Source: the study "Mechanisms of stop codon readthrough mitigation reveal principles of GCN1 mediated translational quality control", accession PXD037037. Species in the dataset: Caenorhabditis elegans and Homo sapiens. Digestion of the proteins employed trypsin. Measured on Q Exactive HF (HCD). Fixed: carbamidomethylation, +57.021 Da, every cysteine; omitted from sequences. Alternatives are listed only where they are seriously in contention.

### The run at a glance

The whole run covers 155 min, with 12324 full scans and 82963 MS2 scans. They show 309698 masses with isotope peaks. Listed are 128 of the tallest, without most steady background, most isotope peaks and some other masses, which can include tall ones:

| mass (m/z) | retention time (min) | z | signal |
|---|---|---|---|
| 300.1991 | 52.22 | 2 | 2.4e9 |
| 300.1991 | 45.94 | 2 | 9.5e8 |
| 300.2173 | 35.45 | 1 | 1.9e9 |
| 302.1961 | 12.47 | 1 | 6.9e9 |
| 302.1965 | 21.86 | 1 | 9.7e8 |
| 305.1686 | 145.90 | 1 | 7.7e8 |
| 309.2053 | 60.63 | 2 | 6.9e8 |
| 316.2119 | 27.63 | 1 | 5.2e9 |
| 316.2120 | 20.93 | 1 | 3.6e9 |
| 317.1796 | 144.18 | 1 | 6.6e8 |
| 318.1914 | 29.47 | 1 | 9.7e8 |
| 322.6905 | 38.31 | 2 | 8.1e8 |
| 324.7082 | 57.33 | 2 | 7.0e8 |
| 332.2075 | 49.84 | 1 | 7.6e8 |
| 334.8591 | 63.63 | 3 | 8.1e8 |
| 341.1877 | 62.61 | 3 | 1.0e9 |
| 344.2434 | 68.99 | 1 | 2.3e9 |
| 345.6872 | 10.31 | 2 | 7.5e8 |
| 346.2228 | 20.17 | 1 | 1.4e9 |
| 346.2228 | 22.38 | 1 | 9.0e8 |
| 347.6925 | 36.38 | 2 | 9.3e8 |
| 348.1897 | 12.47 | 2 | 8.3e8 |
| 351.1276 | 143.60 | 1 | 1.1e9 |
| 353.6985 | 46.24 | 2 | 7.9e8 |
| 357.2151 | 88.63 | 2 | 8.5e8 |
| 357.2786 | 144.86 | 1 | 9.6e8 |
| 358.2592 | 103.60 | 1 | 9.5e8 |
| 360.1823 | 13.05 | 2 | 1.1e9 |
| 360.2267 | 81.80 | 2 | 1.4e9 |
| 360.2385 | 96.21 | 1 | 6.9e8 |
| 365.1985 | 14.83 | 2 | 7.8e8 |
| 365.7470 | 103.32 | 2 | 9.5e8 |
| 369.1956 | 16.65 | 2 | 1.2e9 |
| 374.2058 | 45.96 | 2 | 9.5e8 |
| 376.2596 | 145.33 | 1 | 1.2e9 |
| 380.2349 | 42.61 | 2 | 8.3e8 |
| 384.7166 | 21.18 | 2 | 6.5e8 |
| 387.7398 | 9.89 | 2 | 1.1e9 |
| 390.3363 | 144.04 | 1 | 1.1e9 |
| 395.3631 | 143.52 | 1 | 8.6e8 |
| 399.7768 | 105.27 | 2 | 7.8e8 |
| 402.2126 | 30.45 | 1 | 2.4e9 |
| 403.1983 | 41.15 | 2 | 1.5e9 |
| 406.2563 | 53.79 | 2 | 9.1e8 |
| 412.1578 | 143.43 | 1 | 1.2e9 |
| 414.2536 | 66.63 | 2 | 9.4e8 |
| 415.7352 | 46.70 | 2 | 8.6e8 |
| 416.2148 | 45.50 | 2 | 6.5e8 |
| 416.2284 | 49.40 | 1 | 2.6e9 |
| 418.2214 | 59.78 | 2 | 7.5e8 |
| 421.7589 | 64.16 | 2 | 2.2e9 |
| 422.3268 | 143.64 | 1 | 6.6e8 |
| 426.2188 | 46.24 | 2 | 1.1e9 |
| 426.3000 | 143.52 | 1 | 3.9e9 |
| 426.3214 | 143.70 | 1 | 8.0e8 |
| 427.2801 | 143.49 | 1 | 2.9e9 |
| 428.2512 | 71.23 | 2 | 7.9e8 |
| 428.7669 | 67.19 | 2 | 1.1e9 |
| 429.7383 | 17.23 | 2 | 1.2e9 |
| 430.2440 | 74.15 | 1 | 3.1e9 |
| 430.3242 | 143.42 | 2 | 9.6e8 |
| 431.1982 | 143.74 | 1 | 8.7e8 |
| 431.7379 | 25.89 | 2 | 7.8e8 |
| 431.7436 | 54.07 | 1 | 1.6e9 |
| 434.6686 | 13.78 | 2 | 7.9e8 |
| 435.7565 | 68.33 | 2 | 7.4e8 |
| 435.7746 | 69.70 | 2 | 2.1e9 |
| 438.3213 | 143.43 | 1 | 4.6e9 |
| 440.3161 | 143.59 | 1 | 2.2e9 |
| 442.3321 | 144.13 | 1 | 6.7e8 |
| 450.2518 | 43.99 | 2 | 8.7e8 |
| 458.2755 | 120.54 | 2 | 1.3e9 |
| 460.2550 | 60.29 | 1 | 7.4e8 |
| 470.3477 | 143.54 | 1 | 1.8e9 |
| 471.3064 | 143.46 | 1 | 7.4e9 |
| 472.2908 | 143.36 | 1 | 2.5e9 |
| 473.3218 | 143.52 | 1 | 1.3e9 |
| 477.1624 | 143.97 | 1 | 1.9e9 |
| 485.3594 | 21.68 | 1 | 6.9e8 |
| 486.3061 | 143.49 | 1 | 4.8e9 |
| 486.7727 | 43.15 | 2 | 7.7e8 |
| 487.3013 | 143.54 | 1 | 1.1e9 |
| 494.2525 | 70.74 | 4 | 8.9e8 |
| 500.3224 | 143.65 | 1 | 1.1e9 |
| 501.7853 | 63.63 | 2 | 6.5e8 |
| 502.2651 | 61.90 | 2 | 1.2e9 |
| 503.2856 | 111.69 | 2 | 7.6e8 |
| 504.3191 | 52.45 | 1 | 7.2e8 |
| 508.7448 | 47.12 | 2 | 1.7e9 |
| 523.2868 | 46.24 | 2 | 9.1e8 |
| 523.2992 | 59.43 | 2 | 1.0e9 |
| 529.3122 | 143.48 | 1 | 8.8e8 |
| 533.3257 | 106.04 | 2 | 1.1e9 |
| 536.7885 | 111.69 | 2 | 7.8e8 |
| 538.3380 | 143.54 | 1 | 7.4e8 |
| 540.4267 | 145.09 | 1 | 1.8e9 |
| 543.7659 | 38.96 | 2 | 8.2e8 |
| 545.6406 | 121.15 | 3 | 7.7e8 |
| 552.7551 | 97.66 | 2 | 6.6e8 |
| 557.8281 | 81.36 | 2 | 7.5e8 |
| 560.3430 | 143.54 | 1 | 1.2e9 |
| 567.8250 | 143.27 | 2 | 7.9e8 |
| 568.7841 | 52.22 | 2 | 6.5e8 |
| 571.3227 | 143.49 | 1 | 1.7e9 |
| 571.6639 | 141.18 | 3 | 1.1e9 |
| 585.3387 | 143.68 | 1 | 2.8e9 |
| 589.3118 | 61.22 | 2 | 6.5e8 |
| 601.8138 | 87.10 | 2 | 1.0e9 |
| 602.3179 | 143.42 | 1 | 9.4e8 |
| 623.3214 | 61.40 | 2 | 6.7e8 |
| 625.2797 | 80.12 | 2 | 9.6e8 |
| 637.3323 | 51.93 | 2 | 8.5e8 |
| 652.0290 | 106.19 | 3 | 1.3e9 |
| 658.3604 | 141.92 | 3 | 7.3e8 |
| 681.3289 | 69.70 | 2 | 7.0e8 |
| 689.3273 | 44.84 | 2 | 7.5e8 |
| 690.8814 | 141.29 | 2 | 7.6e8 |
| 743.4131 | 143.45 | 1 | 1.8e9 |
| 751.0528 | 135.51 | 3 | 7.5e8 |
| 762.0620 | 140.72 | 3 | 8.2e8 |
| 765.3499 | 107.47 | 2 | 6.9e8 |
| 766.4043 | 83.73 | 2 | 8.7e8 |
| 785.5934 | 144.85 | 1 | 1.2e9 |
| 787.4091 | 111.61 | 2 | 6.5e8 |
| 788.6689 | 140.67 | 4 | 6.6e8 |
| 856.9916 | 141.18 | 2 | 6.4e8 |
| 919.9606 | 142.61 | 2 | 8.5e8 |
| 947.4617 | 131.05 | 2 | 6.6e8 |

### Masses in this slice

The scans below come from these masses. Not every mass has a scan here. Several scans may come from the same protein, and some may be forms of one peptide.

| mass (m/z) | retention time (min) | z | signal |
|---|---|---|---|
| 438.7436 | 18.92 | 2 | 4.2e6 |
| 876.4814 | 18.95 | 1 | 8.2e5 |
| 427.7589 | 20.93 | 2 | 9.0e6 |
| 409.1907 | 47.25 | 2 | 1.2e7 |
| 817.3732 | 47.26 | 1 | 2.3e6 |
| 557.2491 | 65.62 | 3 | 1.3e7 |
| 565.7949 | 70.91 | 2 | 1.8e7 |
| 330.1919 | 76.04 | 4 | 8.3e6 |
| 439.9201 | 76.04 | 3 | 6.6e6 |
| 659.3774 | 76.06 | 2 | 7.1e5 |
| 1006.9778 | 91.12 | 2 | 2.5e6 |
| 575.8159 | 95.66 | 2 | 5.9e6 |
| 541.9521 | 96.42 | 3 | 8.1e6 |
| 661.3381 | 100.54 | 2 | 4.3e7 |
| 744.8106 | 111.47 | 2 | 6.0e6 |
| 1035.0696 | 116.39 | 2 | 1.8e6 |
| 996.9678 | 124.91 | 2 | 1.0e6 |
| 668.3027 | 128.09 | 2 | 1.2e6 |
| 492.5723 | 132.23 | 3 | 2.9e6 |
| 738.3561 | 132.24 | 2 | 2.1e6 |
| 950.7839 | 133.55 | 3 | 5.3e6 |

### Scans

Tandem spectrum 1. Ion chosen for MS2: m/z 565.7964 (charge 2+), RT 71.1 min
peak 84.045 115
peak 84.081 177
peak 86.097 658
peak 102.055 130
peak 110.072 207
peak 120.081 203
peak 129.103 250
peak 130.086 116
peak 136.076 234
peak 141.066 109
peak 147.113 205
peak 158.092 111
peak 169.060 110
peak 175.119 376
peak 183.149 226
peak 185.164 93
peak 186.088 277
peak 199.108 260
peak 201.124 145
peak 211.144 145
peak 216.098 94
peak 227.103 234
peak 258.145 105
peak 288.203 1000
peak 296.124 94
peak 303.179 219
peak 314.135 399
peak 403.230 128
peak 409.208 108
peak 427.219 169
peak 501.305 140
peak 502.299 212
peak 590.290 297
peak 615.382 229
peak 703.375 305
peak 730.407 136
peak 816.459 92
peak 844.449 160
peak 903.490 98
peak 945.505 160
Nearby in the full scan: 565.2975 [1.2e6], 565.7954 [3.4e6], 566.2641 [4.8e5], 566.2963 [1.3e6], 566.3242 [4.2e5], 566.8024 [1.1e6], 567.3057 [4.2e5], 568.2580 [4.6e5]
Assignments:
175.119	y1 +R
288.203	y2 +I
403.230	y3 +D
502.299	y4 +V
615.382	y5 +I
730.407	y6 +D
844.449	y7 +N
945.505	y8 +T
186.088	b2 +AN
169.060	b2-NH3
158.092	a2
216.098	int NT
86.097	imm(L/I)
First choice: ANTNDIVDIR, 0.99

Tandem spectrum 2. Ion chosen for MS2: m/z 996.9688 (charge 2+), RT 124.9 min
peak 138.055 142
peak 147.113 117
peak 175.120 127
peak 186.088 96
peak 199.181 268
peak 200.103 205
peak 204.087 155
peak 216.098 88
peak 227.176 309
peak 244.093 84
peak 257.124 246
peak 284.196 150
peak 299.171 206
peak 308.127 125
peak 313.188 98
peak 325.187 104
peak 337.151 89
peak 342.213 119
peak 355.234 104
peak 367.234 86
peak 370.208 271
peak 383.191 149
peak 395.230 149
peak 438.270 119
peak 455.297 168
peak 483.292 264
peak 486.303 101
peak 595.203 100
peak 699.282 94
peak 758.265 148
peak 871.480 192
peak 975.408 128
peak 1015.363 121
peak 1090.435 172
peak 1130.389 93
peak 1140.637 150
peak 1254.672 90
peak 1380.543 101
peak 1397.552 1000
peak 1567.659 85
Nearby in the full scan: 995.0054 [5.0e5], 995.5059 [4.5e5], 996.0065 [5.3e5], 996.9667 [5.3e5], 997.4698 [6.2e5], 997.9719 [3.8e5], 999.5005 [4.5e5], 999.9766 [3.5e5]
Assignments: none made
First choice: unidentified

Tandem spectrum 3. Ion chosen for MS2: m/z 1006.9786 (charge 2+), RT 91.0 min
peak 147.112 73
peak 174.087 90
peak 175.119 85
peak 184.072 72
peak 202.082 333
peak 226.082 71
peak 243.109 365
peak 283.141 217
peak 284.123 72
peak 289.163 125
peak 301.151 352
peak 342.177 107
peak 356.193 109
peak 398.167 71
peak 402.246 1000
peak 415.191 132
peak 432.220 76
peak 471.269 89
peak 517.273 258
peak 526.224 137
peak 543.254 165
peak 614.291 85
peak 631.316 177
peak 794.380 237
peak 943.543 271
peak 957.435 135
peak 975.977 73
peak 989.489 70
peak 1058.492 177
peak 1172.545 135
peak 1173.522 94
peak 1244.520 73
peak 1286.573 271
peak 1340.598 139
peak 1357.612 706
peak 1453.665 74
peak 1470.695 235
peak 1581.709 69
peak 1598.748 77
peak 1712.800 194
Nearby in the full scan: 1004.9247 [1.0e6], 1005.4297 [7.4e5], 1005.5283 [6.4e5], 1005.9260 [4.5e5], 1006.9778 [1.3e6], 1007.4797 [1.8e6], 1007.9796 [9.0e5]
Assignments:
402.246	y4
517.273	y5 +N[+0.9840]
631.316	y6 +N
794.380	y7 +Y
957.435	y8 +Y
1058.492	y9 +T
1286.573	y11 +NN
1357.612	y12 +A
1470.695	y13 +I
1598.748	y14 +Q
1712.800	y15 +N
202.082	b2 +NS
301.151	b3 +V
415.191	b4 +N
543.254	b5 +Q
614.291	y6-NH3
1340.598	y12-NH3
1453.665	y13-NH3
184.072	b2-H2O
283.141	b3-H2O
284.123	b3-NH3
398.167	b4-NH3
526.224	b5-NH3
174.087	a2
243.109	int NQ
342.177	int VNQ
356.193	int NQI
First choice: NSVNQIANNTYYNN[+0.9840]GGRI, 0.99

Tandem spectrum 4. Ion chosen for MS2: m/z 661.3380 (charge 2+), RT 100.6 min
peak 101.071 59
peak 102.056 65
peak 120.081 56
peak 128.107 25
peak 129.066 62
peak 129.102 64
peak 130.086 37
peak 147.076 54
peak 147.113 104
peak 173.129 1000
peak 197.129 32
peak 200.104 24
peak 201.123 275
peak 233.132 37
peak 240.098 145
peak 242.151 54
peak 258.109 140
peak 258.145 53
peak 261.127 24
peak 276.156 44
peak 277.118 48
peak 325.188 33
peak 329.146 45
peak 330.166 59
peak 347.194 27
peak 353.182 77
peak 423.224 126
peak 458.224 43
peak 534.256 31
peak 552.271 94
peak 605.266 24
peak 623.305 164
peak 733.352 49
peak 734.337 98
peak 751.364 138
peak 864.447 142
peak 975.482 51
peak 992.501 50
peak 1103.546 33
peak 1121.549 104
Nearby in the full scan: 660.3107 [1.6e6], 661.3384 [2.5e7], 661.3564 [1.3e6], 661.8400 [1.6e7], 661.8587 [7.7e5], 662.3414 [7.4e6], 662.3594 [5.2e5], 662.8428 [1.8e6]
Assignments:
147.113	y1 +K
276.156	y2 +E
423.224	y3 +F
552.271	y4 +E
623.305	y5 +A
751.364	y6 +Q
864.447	y7 +I
992.501	y8 +Q
1121.549	y9 +E
201.123	b2 +SI
330.166	b3 +E
458.224	b4 +Q
129.102	y1-H2O
130.086	y1-NH3
258.145	y2-H2O
534.256	y4-H2O
733.352	y6-H2O
734.337	y6-NH3
975.482	y8-NH3
1103.546	y9-H2O
173.129	a2
200.104	int QA
240.098	int EQ-H2O
242.151	int QI
258.109	int EQ
277.118	int EF
329.146	int QAE
101.071	imm(Q)
102.056	imm(E)
120.081	imm(F)
First choice: SIEQIQAEFEK, 0.99

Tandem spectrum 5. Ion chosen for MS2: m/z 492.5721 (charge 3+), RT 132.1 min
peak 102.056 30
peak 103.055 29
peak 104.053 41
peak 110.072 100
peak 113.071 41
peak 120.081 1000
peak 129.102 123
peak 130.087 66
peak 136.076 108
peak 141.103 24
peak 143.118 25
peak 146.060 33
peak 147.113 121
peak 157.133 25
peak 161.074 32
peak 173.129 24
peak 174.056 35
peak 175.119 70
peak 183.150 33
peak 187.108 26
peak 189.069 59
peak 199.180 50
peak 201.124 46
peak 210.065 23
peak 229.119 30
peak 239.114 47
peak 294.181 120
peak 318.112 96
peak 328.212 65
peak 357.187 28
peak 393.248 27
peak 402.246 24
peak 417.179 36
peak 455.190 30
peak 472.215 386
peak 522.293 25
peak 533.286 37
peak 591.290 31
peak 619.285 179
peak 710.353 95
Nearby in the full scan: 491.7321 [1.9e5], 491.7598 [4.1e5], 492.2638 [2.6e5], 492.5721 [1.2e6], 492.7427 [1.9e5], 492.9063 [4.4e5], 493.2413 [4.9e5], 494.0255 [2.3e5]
Assignments:
147.113	y1 +K
294.181	y2 +F
393.248	y3 +V
522.293	y4 +E
710.353	y6 +GM
357.187	b3 +REA
472.215	b4 +D
619.285	b5 +F
129.102	y1-H2O
130.087	y1-NH3
455.190	b4-NH3
591.290	a5
161.074	int GM-CO
189.069	int GM
201.124	int EV-CO
229.119	int EV
318.112	int GME
417.179	int GMEV
102.056	imm(E)
104.053	imm(M)
120.081	imm(F)
First choice: READFFGMEVFK, 0.99

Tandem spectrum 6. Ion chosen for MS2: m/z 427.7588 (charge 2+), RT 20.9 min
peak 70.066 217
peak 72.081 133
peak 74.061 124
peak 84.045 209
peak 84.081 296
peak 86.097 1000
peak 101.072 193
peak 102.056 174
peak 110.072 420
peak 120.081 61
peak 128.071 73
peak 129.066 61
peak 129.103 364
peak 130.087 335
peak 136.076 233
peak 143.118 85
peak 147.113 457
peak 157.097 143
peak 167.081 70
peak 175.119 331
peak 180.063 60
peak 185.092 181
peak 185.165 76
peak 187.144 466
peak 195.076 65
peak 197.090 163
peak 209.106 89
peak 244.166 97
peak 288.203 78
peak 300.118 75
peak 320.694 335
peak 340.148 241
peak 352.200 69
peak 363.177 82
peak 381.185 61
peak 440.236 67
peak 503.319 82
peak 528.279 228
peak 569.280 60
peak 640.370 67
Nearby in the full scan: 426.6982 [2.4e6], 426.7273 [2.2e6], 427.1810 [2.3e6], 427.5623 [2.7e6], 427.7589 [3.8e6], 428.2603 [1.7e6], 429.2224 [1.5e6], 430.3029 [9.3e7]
Assignments:
147.113	y1 +K
503.319	y5
640.370	y6 +H
320.694	y6 2+
352.200	b3 +TLH
129.103	y1-H2O
130.087	y1-NH3
74.061	a1
187.144	a2
209.106	int HA
381.185	int HAAT
84.081	imm(K-NH3)
86.097	imm(L/I)
110.072	imm(H)
First choice: TLHAATIK, 0.90

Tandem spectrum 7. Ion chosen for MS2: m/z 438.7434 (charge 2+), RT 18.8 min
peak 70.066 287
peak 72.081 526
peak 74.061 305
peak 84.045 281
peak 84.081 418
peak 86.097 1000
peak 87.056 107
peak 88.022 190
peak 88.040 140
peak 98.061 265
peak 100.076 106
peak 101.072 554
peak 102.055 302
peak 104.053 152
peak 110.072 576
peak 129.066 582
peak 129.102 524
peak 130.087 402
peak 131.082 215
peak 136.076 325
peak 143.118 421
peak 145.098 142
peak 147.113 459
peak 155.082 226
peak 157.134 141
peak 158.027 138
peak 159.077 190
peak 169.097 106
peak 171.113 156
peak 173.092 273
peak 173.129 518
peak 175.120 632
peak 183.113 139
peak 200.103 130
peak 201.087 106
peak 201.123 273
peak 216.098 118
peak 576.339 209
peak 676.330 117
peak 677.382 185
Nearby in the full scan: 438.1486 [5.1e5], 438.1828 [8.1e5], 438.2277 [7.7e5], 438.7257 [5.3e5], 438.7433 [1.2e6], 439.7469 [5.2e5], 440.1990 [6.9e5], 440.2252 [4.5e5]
Assignments:
147.113	y1 +K
576.339	y6
677.382	y7 +T
129.066	b2 +GA
200.103	b3 +A
129.102	y1-H2O
130.087	y1-NH3
101.072	a2
216.098	int SAG
74.061	imm(T)
84.081	imm(K-NH3)
86.097	imm(L/I)
First choice: GAATTSAGLK, 0.90

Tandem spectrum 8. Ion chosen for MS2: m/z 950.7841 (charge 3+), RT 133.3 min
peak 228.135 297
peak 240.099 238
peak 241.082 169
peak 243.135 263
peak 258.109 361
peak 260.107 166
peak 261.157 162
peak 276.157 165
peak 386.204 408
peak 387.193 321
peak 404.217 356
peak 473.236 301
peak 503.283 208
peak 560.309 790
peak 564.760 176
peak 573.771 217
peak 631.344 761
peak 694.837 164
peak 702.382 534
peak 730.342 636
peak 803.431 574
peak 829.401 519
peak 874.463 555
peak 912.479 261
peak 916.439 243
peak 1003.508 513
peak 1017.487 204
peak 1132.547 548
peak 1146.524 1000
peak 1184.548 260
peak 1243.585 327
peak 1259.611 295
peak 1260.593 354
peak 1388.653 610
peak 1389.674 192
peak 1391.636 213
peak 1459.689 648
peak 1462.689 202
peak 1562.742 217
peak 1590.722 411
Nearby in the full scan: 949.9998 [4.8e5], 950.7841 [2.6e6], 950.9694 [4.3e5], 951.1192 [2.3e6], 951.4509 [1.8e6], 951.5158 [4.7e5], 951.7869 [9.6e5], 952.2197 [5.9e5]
Assignments:
276.157	y2 +EK
404.217	y3 +Q
503.283	y4 +V
560.309	y5 +G
631.344	y6 +A
702.382	y7 +A
803.431	y8 +T
874.463	y9 +A
1003.508	y10 +E
1132.547	y11 +E
1260.593	y12 +Q
1391.636	y13 +M
1462.689	y14 +A
730.342	b6
829.401	b7 +V
916.439	b8 +S
1017.487	b9 +T
1146.524	b10 +E
573.771	b10 2+
1259.611	b11 +I
1388.653	b12 +E
694.837	b12 2+
1459.689	b13 +A
1590.722	b14 +M
386.204	y3-H2O
387.193	y3-NH3
243.135	y4-H2O 2+
1243.585	y12-NH3
564.760	b10-H2O 2+
1562.742	a14
228.135	int VQ
240.099	int QE-H2O
258.109	int QE
260.107	int MQ
First choice: LRDTEDVSTEIEAMQEEATAAGVQEK, 0.99

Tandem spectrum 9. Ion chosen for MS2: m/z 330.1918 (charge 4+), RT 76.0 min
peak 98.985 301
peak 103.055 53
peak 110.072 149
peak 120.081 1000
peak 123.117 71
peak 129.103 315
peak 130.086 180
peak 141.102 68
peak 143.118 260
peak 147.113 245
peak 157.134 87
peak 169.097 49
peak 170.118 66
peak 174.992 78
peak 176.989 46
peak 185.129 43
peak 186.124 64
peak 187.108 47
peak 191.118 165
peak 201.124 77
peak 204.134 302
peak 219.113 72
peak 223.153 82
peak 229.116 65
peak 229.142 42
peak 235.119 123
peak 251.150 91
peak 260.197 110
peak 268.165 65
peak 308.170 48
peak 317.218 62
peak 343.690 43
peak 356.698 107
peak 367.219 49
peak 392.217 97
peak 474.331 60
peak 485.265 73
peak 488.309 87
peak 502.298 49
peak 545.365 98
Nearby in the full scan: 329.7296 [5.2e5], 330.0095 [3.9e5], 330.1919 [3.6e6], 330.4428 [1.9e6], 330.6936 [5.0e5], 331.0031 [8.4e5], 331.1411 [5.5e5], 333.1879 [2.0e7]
Assignments:
147.113	y1 +K
204.134	y2 +G
317.218	y3 +I
502.298	y5 +NA
367.219	y10 3+
219.113	b2 +FA
129.103	y1-H2O
130.086	y1-NH3
186.124	y2-H2O
187.108	y2-NH3
191.118	a2
141.102	int AP-CO
157.134	int AI-CO
169.097	int AP
185.129	int AI
223.153	int HL-CO
235.119	int PH
251.150	int HL
485.265	int PHLH
110.072	imm(H)
120.081	imm(F)
First choice: FAPHLHINAIGK, 0.90

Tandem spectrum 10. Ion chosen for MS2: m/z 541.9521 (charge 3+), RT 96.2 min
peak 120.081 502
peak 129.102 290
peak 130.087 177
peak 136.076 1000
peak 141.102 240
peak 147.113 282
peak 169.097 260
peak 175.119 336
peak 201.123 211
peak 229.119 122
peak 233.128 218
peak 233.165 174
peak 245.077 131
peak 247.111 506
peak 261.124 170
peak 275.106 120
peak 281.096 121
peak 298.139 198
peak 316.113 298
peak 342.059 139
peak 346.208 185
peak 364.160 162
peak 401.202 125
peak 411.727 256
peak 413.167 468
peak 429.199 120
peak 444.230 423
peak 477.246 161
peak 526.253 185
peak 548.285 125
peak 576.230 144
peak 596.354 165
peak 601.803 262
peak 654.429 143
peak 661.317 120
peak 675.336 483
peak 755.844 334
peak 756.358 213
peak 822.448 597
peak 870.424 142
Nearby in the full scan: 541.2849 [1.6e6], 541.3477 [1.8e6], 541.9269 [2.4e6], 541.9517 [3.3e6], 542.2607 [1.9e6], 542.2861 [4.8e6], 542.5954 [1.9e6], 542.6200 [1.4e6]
Assignments:
147.113	y1 +K
346.208	y3 +AQ
596.354	y5 +HI
822.448	y7 +PE
411.727	y7 2+
261.124	b2 +YP
576.230	b5 +AED
675.336	b12 2+
129.102	y1-H2O
130.087	y1-NH3
233.128	a2
298.139	int PAE
316.113	int AED
364.160	int PEH
413.167	int PAED
429.199	int AEDI
477.246	int LPEH
526.253	int PAEDI
548.285	int PEHIA
136.076	imm(Y)
First choice: YPAEDILPEHIAQK, 0.99

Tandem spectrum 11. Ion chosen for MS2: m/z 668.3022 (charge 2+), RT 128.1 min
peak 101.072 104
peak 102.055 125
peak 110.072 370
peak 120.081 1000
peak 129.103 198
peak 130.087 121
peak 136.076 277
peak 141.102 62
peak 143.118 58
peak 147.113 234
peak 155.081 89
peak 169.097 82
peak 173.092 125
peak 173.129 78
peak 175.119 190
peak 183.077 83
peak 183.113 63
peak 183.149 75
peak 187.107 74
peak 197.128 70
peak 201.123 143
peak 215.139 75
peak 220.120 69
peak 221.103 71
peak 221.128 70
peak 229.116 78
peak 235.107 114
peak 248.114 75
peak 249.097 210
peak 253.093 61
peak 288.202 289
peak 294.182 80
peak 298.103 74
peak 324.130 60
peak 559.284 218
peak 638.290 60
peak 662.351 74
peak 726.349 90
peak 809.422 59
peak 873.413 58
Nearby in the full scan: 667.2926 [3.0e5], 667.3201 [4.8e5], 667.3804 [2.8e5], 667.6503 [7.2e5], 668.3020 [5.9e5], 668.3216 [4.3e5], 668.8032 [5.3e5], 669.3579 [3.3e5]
Assignments:
147.113	y1 +K
294.182	y2 +F
726.349	y6
873.413	y7 +F
129.103	y1-H2O
130.087	y1-NH3
662.351	y6-CH4SO
809.422	y7-CH4SO
183.077	b2-H2O
298.103	b3-H2O
102.055	a1
173.092	a2
120.081	imm(F)
First choice: EADFFGM[+15.9949]EVFK, 0.90

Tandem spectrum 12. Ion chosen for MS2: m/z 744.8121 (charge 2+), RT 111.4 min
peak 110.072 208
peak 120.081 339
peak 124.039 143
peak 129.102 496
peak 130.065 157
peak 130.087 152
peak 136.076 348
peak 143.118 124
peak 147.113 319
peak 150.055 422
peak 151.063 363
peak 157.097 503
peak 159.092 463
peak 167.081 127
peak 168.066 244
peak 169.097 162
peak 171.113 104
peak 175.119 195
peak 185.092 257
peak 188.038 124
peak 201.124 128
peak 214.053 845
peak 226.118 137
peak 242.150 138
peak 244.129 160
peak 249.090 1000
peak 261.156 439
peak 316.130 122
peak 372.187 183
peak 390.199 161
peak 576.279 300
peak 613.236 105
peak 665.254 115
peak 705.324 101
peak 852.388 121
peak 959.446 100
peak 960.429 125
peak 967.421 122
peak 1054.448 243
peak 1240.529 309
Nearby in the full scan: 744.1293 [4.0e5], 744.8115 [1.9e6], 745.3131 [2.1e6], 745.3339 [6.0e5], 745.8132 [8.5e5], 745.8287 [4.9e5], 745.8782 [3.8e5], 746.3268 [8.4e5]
Assignments:
147.113	y1 +K
261.156	y2 +N
390.199	y3 +E
576.279	y4 +W
705.324	y5 +E
852.388	y6 +F
967.421	y7 +D
1054.448	y8 +S
1240.529	y9 +W
249.090	b2 +TM[+15.9949]
129.102	y1-H2O
130.087	y1-NH3
244.129	y2-NH3
372.187	y3-H2O
185.092	b2-CH4SO
316.130	int EW
120.081	imm(F)
159.092	imm(W)
First choice: TM[+15.9949]WSDFEWENK, 0.99

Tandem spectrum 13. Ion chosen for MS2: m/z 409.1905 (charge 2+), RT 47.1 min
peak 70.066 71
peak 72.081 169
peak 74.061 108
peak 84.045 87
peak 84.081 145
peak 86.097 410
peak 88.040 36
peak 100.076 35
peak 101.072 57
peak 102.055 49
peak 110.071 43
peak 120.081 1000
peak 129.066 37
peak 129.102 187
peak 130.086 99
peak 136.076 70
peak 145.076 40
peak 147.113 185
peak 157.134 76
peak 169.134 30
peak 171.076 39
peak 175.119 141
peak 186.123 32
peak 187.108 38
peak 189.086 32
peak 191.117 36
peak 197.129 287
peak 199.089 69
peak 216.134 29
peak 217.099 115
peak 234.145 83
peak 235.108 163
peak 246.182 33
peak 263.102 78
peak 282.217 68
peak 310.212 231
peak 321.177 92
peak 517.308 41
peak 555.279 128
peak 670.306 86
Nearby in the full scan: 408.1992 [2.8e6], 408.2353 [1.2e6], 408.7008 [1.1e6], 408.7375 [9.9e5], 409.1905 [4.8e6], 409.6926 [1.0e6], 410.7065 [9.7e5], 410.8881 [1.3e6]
Assignments:
147.113	y1 +K
234.145	y2 +S
321.177	y3 +S
555.279	y5 +FS
670.306	y6 +D
263.102	b2 +FD
129.102	y1-H2O
130.086	y1-NH3
216.134	y2-H2O
235.108	a2
84.081	imm(K-NH3)
88.040	imm(D)
120.081	imm(F)
First choice: FDFSSSK, 0.90

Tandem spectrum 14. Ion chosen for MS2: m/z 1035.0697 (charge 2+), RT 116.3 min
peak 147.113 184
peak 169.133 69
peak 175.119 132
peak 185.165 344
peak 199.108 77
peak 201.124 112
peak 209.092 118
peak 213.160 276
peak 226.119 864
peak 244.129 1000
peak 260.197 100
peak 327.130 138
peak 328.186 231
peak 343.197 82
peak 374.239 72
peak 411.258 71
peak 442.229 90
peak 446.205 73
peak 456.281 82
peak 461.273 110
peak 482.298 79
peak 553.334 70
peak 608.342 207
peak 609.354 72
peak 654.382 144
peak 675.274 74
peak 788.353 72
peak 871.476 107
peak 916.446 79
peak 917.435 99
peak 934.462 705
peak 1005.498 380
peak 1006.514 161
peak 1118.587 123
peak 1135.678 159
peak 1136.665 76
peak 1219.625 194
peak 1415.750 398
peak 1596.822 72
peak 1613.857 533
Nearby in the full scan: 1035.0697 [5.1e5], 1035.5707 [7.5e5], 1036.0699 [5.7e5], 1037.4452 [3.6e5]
Assignments:
147.113	y1 +K
260.197	y2 +I
374.239	y3 +N
461.273	y4 +S
608.342	y5 +F
934.462	y8 +PND
1005.498	y9 +A
1118.587	y10 +L
1219.625	y11 +T
1415.750	y13 +PV
1613.857	y15 +PT
871.476	y16 2+ +K
213.160	b2 +LV
328.186	b3 +D
456.281	b4 +K
553.334	b5 +P
654.382	b6 +T
1135.678	b11
916.446	y8-H2O
917.435	y8-NH3
1596.822	y15-NH3
185.165	a2
199.108	int PT
201.124	int VT
244.129	int DK
327.130	int PND
343.197	int VDK
411.258	int PVTL
442.229	int DKPT
482.298	int PVTLA
675.274	int PNDFSN
First choice: LVDKPTPVTLAPNDFSNIK, 0.99

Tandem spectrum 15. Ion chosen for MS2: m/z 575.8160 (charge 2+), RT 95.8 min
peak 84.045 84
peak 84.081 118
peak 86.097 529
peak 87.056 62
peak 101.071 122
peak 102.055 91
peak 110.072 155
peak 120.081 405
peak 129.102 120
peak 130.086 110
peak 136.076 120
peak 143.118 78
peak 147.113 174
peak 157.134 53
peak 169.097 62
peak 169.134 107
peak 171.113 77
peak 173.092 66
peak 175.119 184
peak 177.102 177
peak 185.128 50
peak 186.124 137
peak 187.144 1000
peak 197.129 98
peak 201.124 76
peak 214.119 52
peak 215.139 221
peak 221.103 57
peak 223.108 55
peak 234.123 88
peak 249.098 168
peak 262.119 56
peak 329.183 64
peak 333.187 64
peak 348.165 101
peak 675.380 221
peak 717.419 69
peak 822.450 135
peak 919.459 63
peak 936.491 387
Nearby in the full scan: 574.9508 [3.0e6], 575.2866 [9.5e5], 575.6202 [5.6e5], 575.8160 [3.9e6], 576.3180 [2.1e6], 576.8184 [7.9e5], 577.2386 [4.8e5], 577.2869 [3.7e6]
Assignments:
175.119	y1 +R
333.187	y3 +SA
675.380	y6 +TQL
822.450	y7 +F
936.491	y8 +N
215.139	b2 +TI
329.183	b3 +N
919.459	y8-NH3
197.129	b2-H2O
187.144	a2
201.124	int LS
234.123	int NF-CO
262.119	int NF
84.045	imm(Q-NH3)
86.097	imm(L/I)
87.056	imm(N)
101.071	imm(Q)
120.081	imm(F)
First choice: TINFTQLSAR, 0.99

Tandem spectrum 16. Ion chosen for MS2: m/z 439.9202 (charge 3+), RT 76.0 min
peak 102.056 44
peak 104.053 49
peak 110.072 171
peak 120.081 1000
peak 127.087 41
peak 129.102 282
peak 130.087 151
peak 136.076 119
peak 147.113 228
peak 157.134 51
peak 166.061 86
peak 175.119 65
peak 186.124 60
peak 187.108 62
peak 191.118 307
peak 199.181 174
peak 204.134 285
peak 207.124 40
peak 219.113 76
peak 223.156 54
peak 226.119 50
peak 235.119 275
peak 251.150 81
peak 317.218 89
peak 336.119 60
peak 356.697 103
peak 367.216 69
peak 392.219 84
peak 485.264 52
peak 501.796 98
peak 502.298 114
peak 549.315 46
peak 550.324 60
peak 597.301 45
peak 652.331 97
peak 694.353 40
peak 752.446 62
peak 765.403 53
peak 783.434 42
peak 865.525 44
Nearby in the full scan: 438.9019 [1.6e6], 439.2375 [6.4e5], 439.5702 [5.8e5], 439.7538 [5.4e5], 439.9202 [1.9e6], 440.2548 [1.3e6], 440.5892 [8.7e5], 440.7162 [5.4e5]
The same neutral mass as scan 9, at another charge and at about the same time. Recurring here: scan 9's b2, y1, y2, y3, y5 and y10 3+.
Assignments:
147.113	y1 +K
204.134	y2 +G
317.218	y3 +I
502.298	y5 +NA
752.446	y7 +HI
865.525	y8 +L
501.796	y9 2+ +H
550.324	y10 2+ +P
367.216	y10 3+
219.113	b2 +FA
129.102	y1-H2O
130.087	y1-NH3
186.124	y2-H2O
187.108	y2-NH3
191.118	a2
207.124	int PH-CO
223.156	int HL-CO
235.119	int PH
251.150	int HL
485.264	int PHLH
110.072	imm(H)
120.081	imm(F)
First choice: FAPHLHINAIGK, 0.99

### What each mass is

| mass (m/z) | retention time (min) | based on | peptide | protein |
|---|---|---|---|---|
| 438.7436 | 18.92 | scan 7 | GAATTSAGLK | npp-11 |
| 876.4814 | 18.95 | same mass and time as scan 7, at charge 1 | GAATTSAGLK | npp-11 |
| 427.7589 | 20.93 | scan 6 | TLHAATIK | copb-1 |
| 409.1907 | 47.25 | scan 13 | FDFSSSK | copb-1 |
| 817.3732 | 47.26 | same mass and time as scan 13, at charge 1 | FDFSSSK | copb-1 |
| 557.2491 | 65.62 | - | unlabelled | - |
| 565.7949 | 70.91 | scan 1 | ANTNDIVDIR | BTB domain-containing protein (Q20476) |
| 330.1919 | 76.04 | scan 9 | FAPHLHINAIGK | wah-1 |
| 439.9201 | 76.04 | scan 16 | FAPHLHINAIGK | wah-1 |
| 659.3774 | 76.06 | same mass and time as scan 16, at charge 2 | FAPHLHINAIGK | wah-1 |
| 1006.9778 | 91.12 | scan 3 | NSVNQIANNTYYNN[+0.9840]GGRI | BTB domain-containing protein (Q20476) |
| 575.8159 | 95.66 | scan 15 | TINFTQLSAR | copb-1 |
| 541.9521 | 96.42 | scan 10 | YPAEDILPEHIAQK | wah-1 |
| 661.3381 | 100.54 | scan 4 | SIEQIQAEFEK | fgt-1 (or a close relative) |
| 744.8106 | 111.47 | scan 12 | TM[+15.9949]WSDFEWENK | copb-1 |
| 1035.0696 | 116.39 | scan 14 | LVDKPTPVTLAPNDFSNIK | copb-1 |
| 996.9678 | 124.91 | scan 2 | unlabelled | - |
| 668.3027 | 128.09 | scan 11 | EADFFGM[+15.9949]EVFK | BTB domain-containing protein (Q20476) |
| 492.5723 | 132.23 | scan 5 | READFFGMEVFK | BTB domain-containing protein (Q20476) |
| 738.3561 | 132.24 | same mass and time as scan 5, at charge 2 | READFFGMEVFK | BTB domain-containing protein (Q20476) |
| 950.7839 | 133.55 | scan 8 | LRDTEDVSTEIEAMQEEATAAGVQEK | fgt-1 (or a close relative) |

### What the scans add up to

- Scans 1, 3, 5 and 11: 4 peptides of BTB domain-containing protein (CELE_F46G10.1, Q20476). These scans cover residues 124-135 and 151-178 of its 178 residues.
- Scans 4 and 8: 2 peptides of Isoform a of Facilitated glucose transporter protein 1 (fgt-1, O44827-2). These scans cover residues 247-272 and 480-490 of its 492 residues. Each could also come from a close relative.
- Scans 6, 12, 13, 14 and 15: 5 peptides of Coatomer subunit beta (copb-1, Q9TYL9). These scans cover residues 386-393, 680-689, 715-721, 777-795 and 851-861 of its 971 residues.
- Scans 9, 10 and 16: 2 peptides of Pyr_redox_2 domain-containing protein (wah-1, Q9U229). These scans cover residues 447-460 and 602-613 of its 700 residues.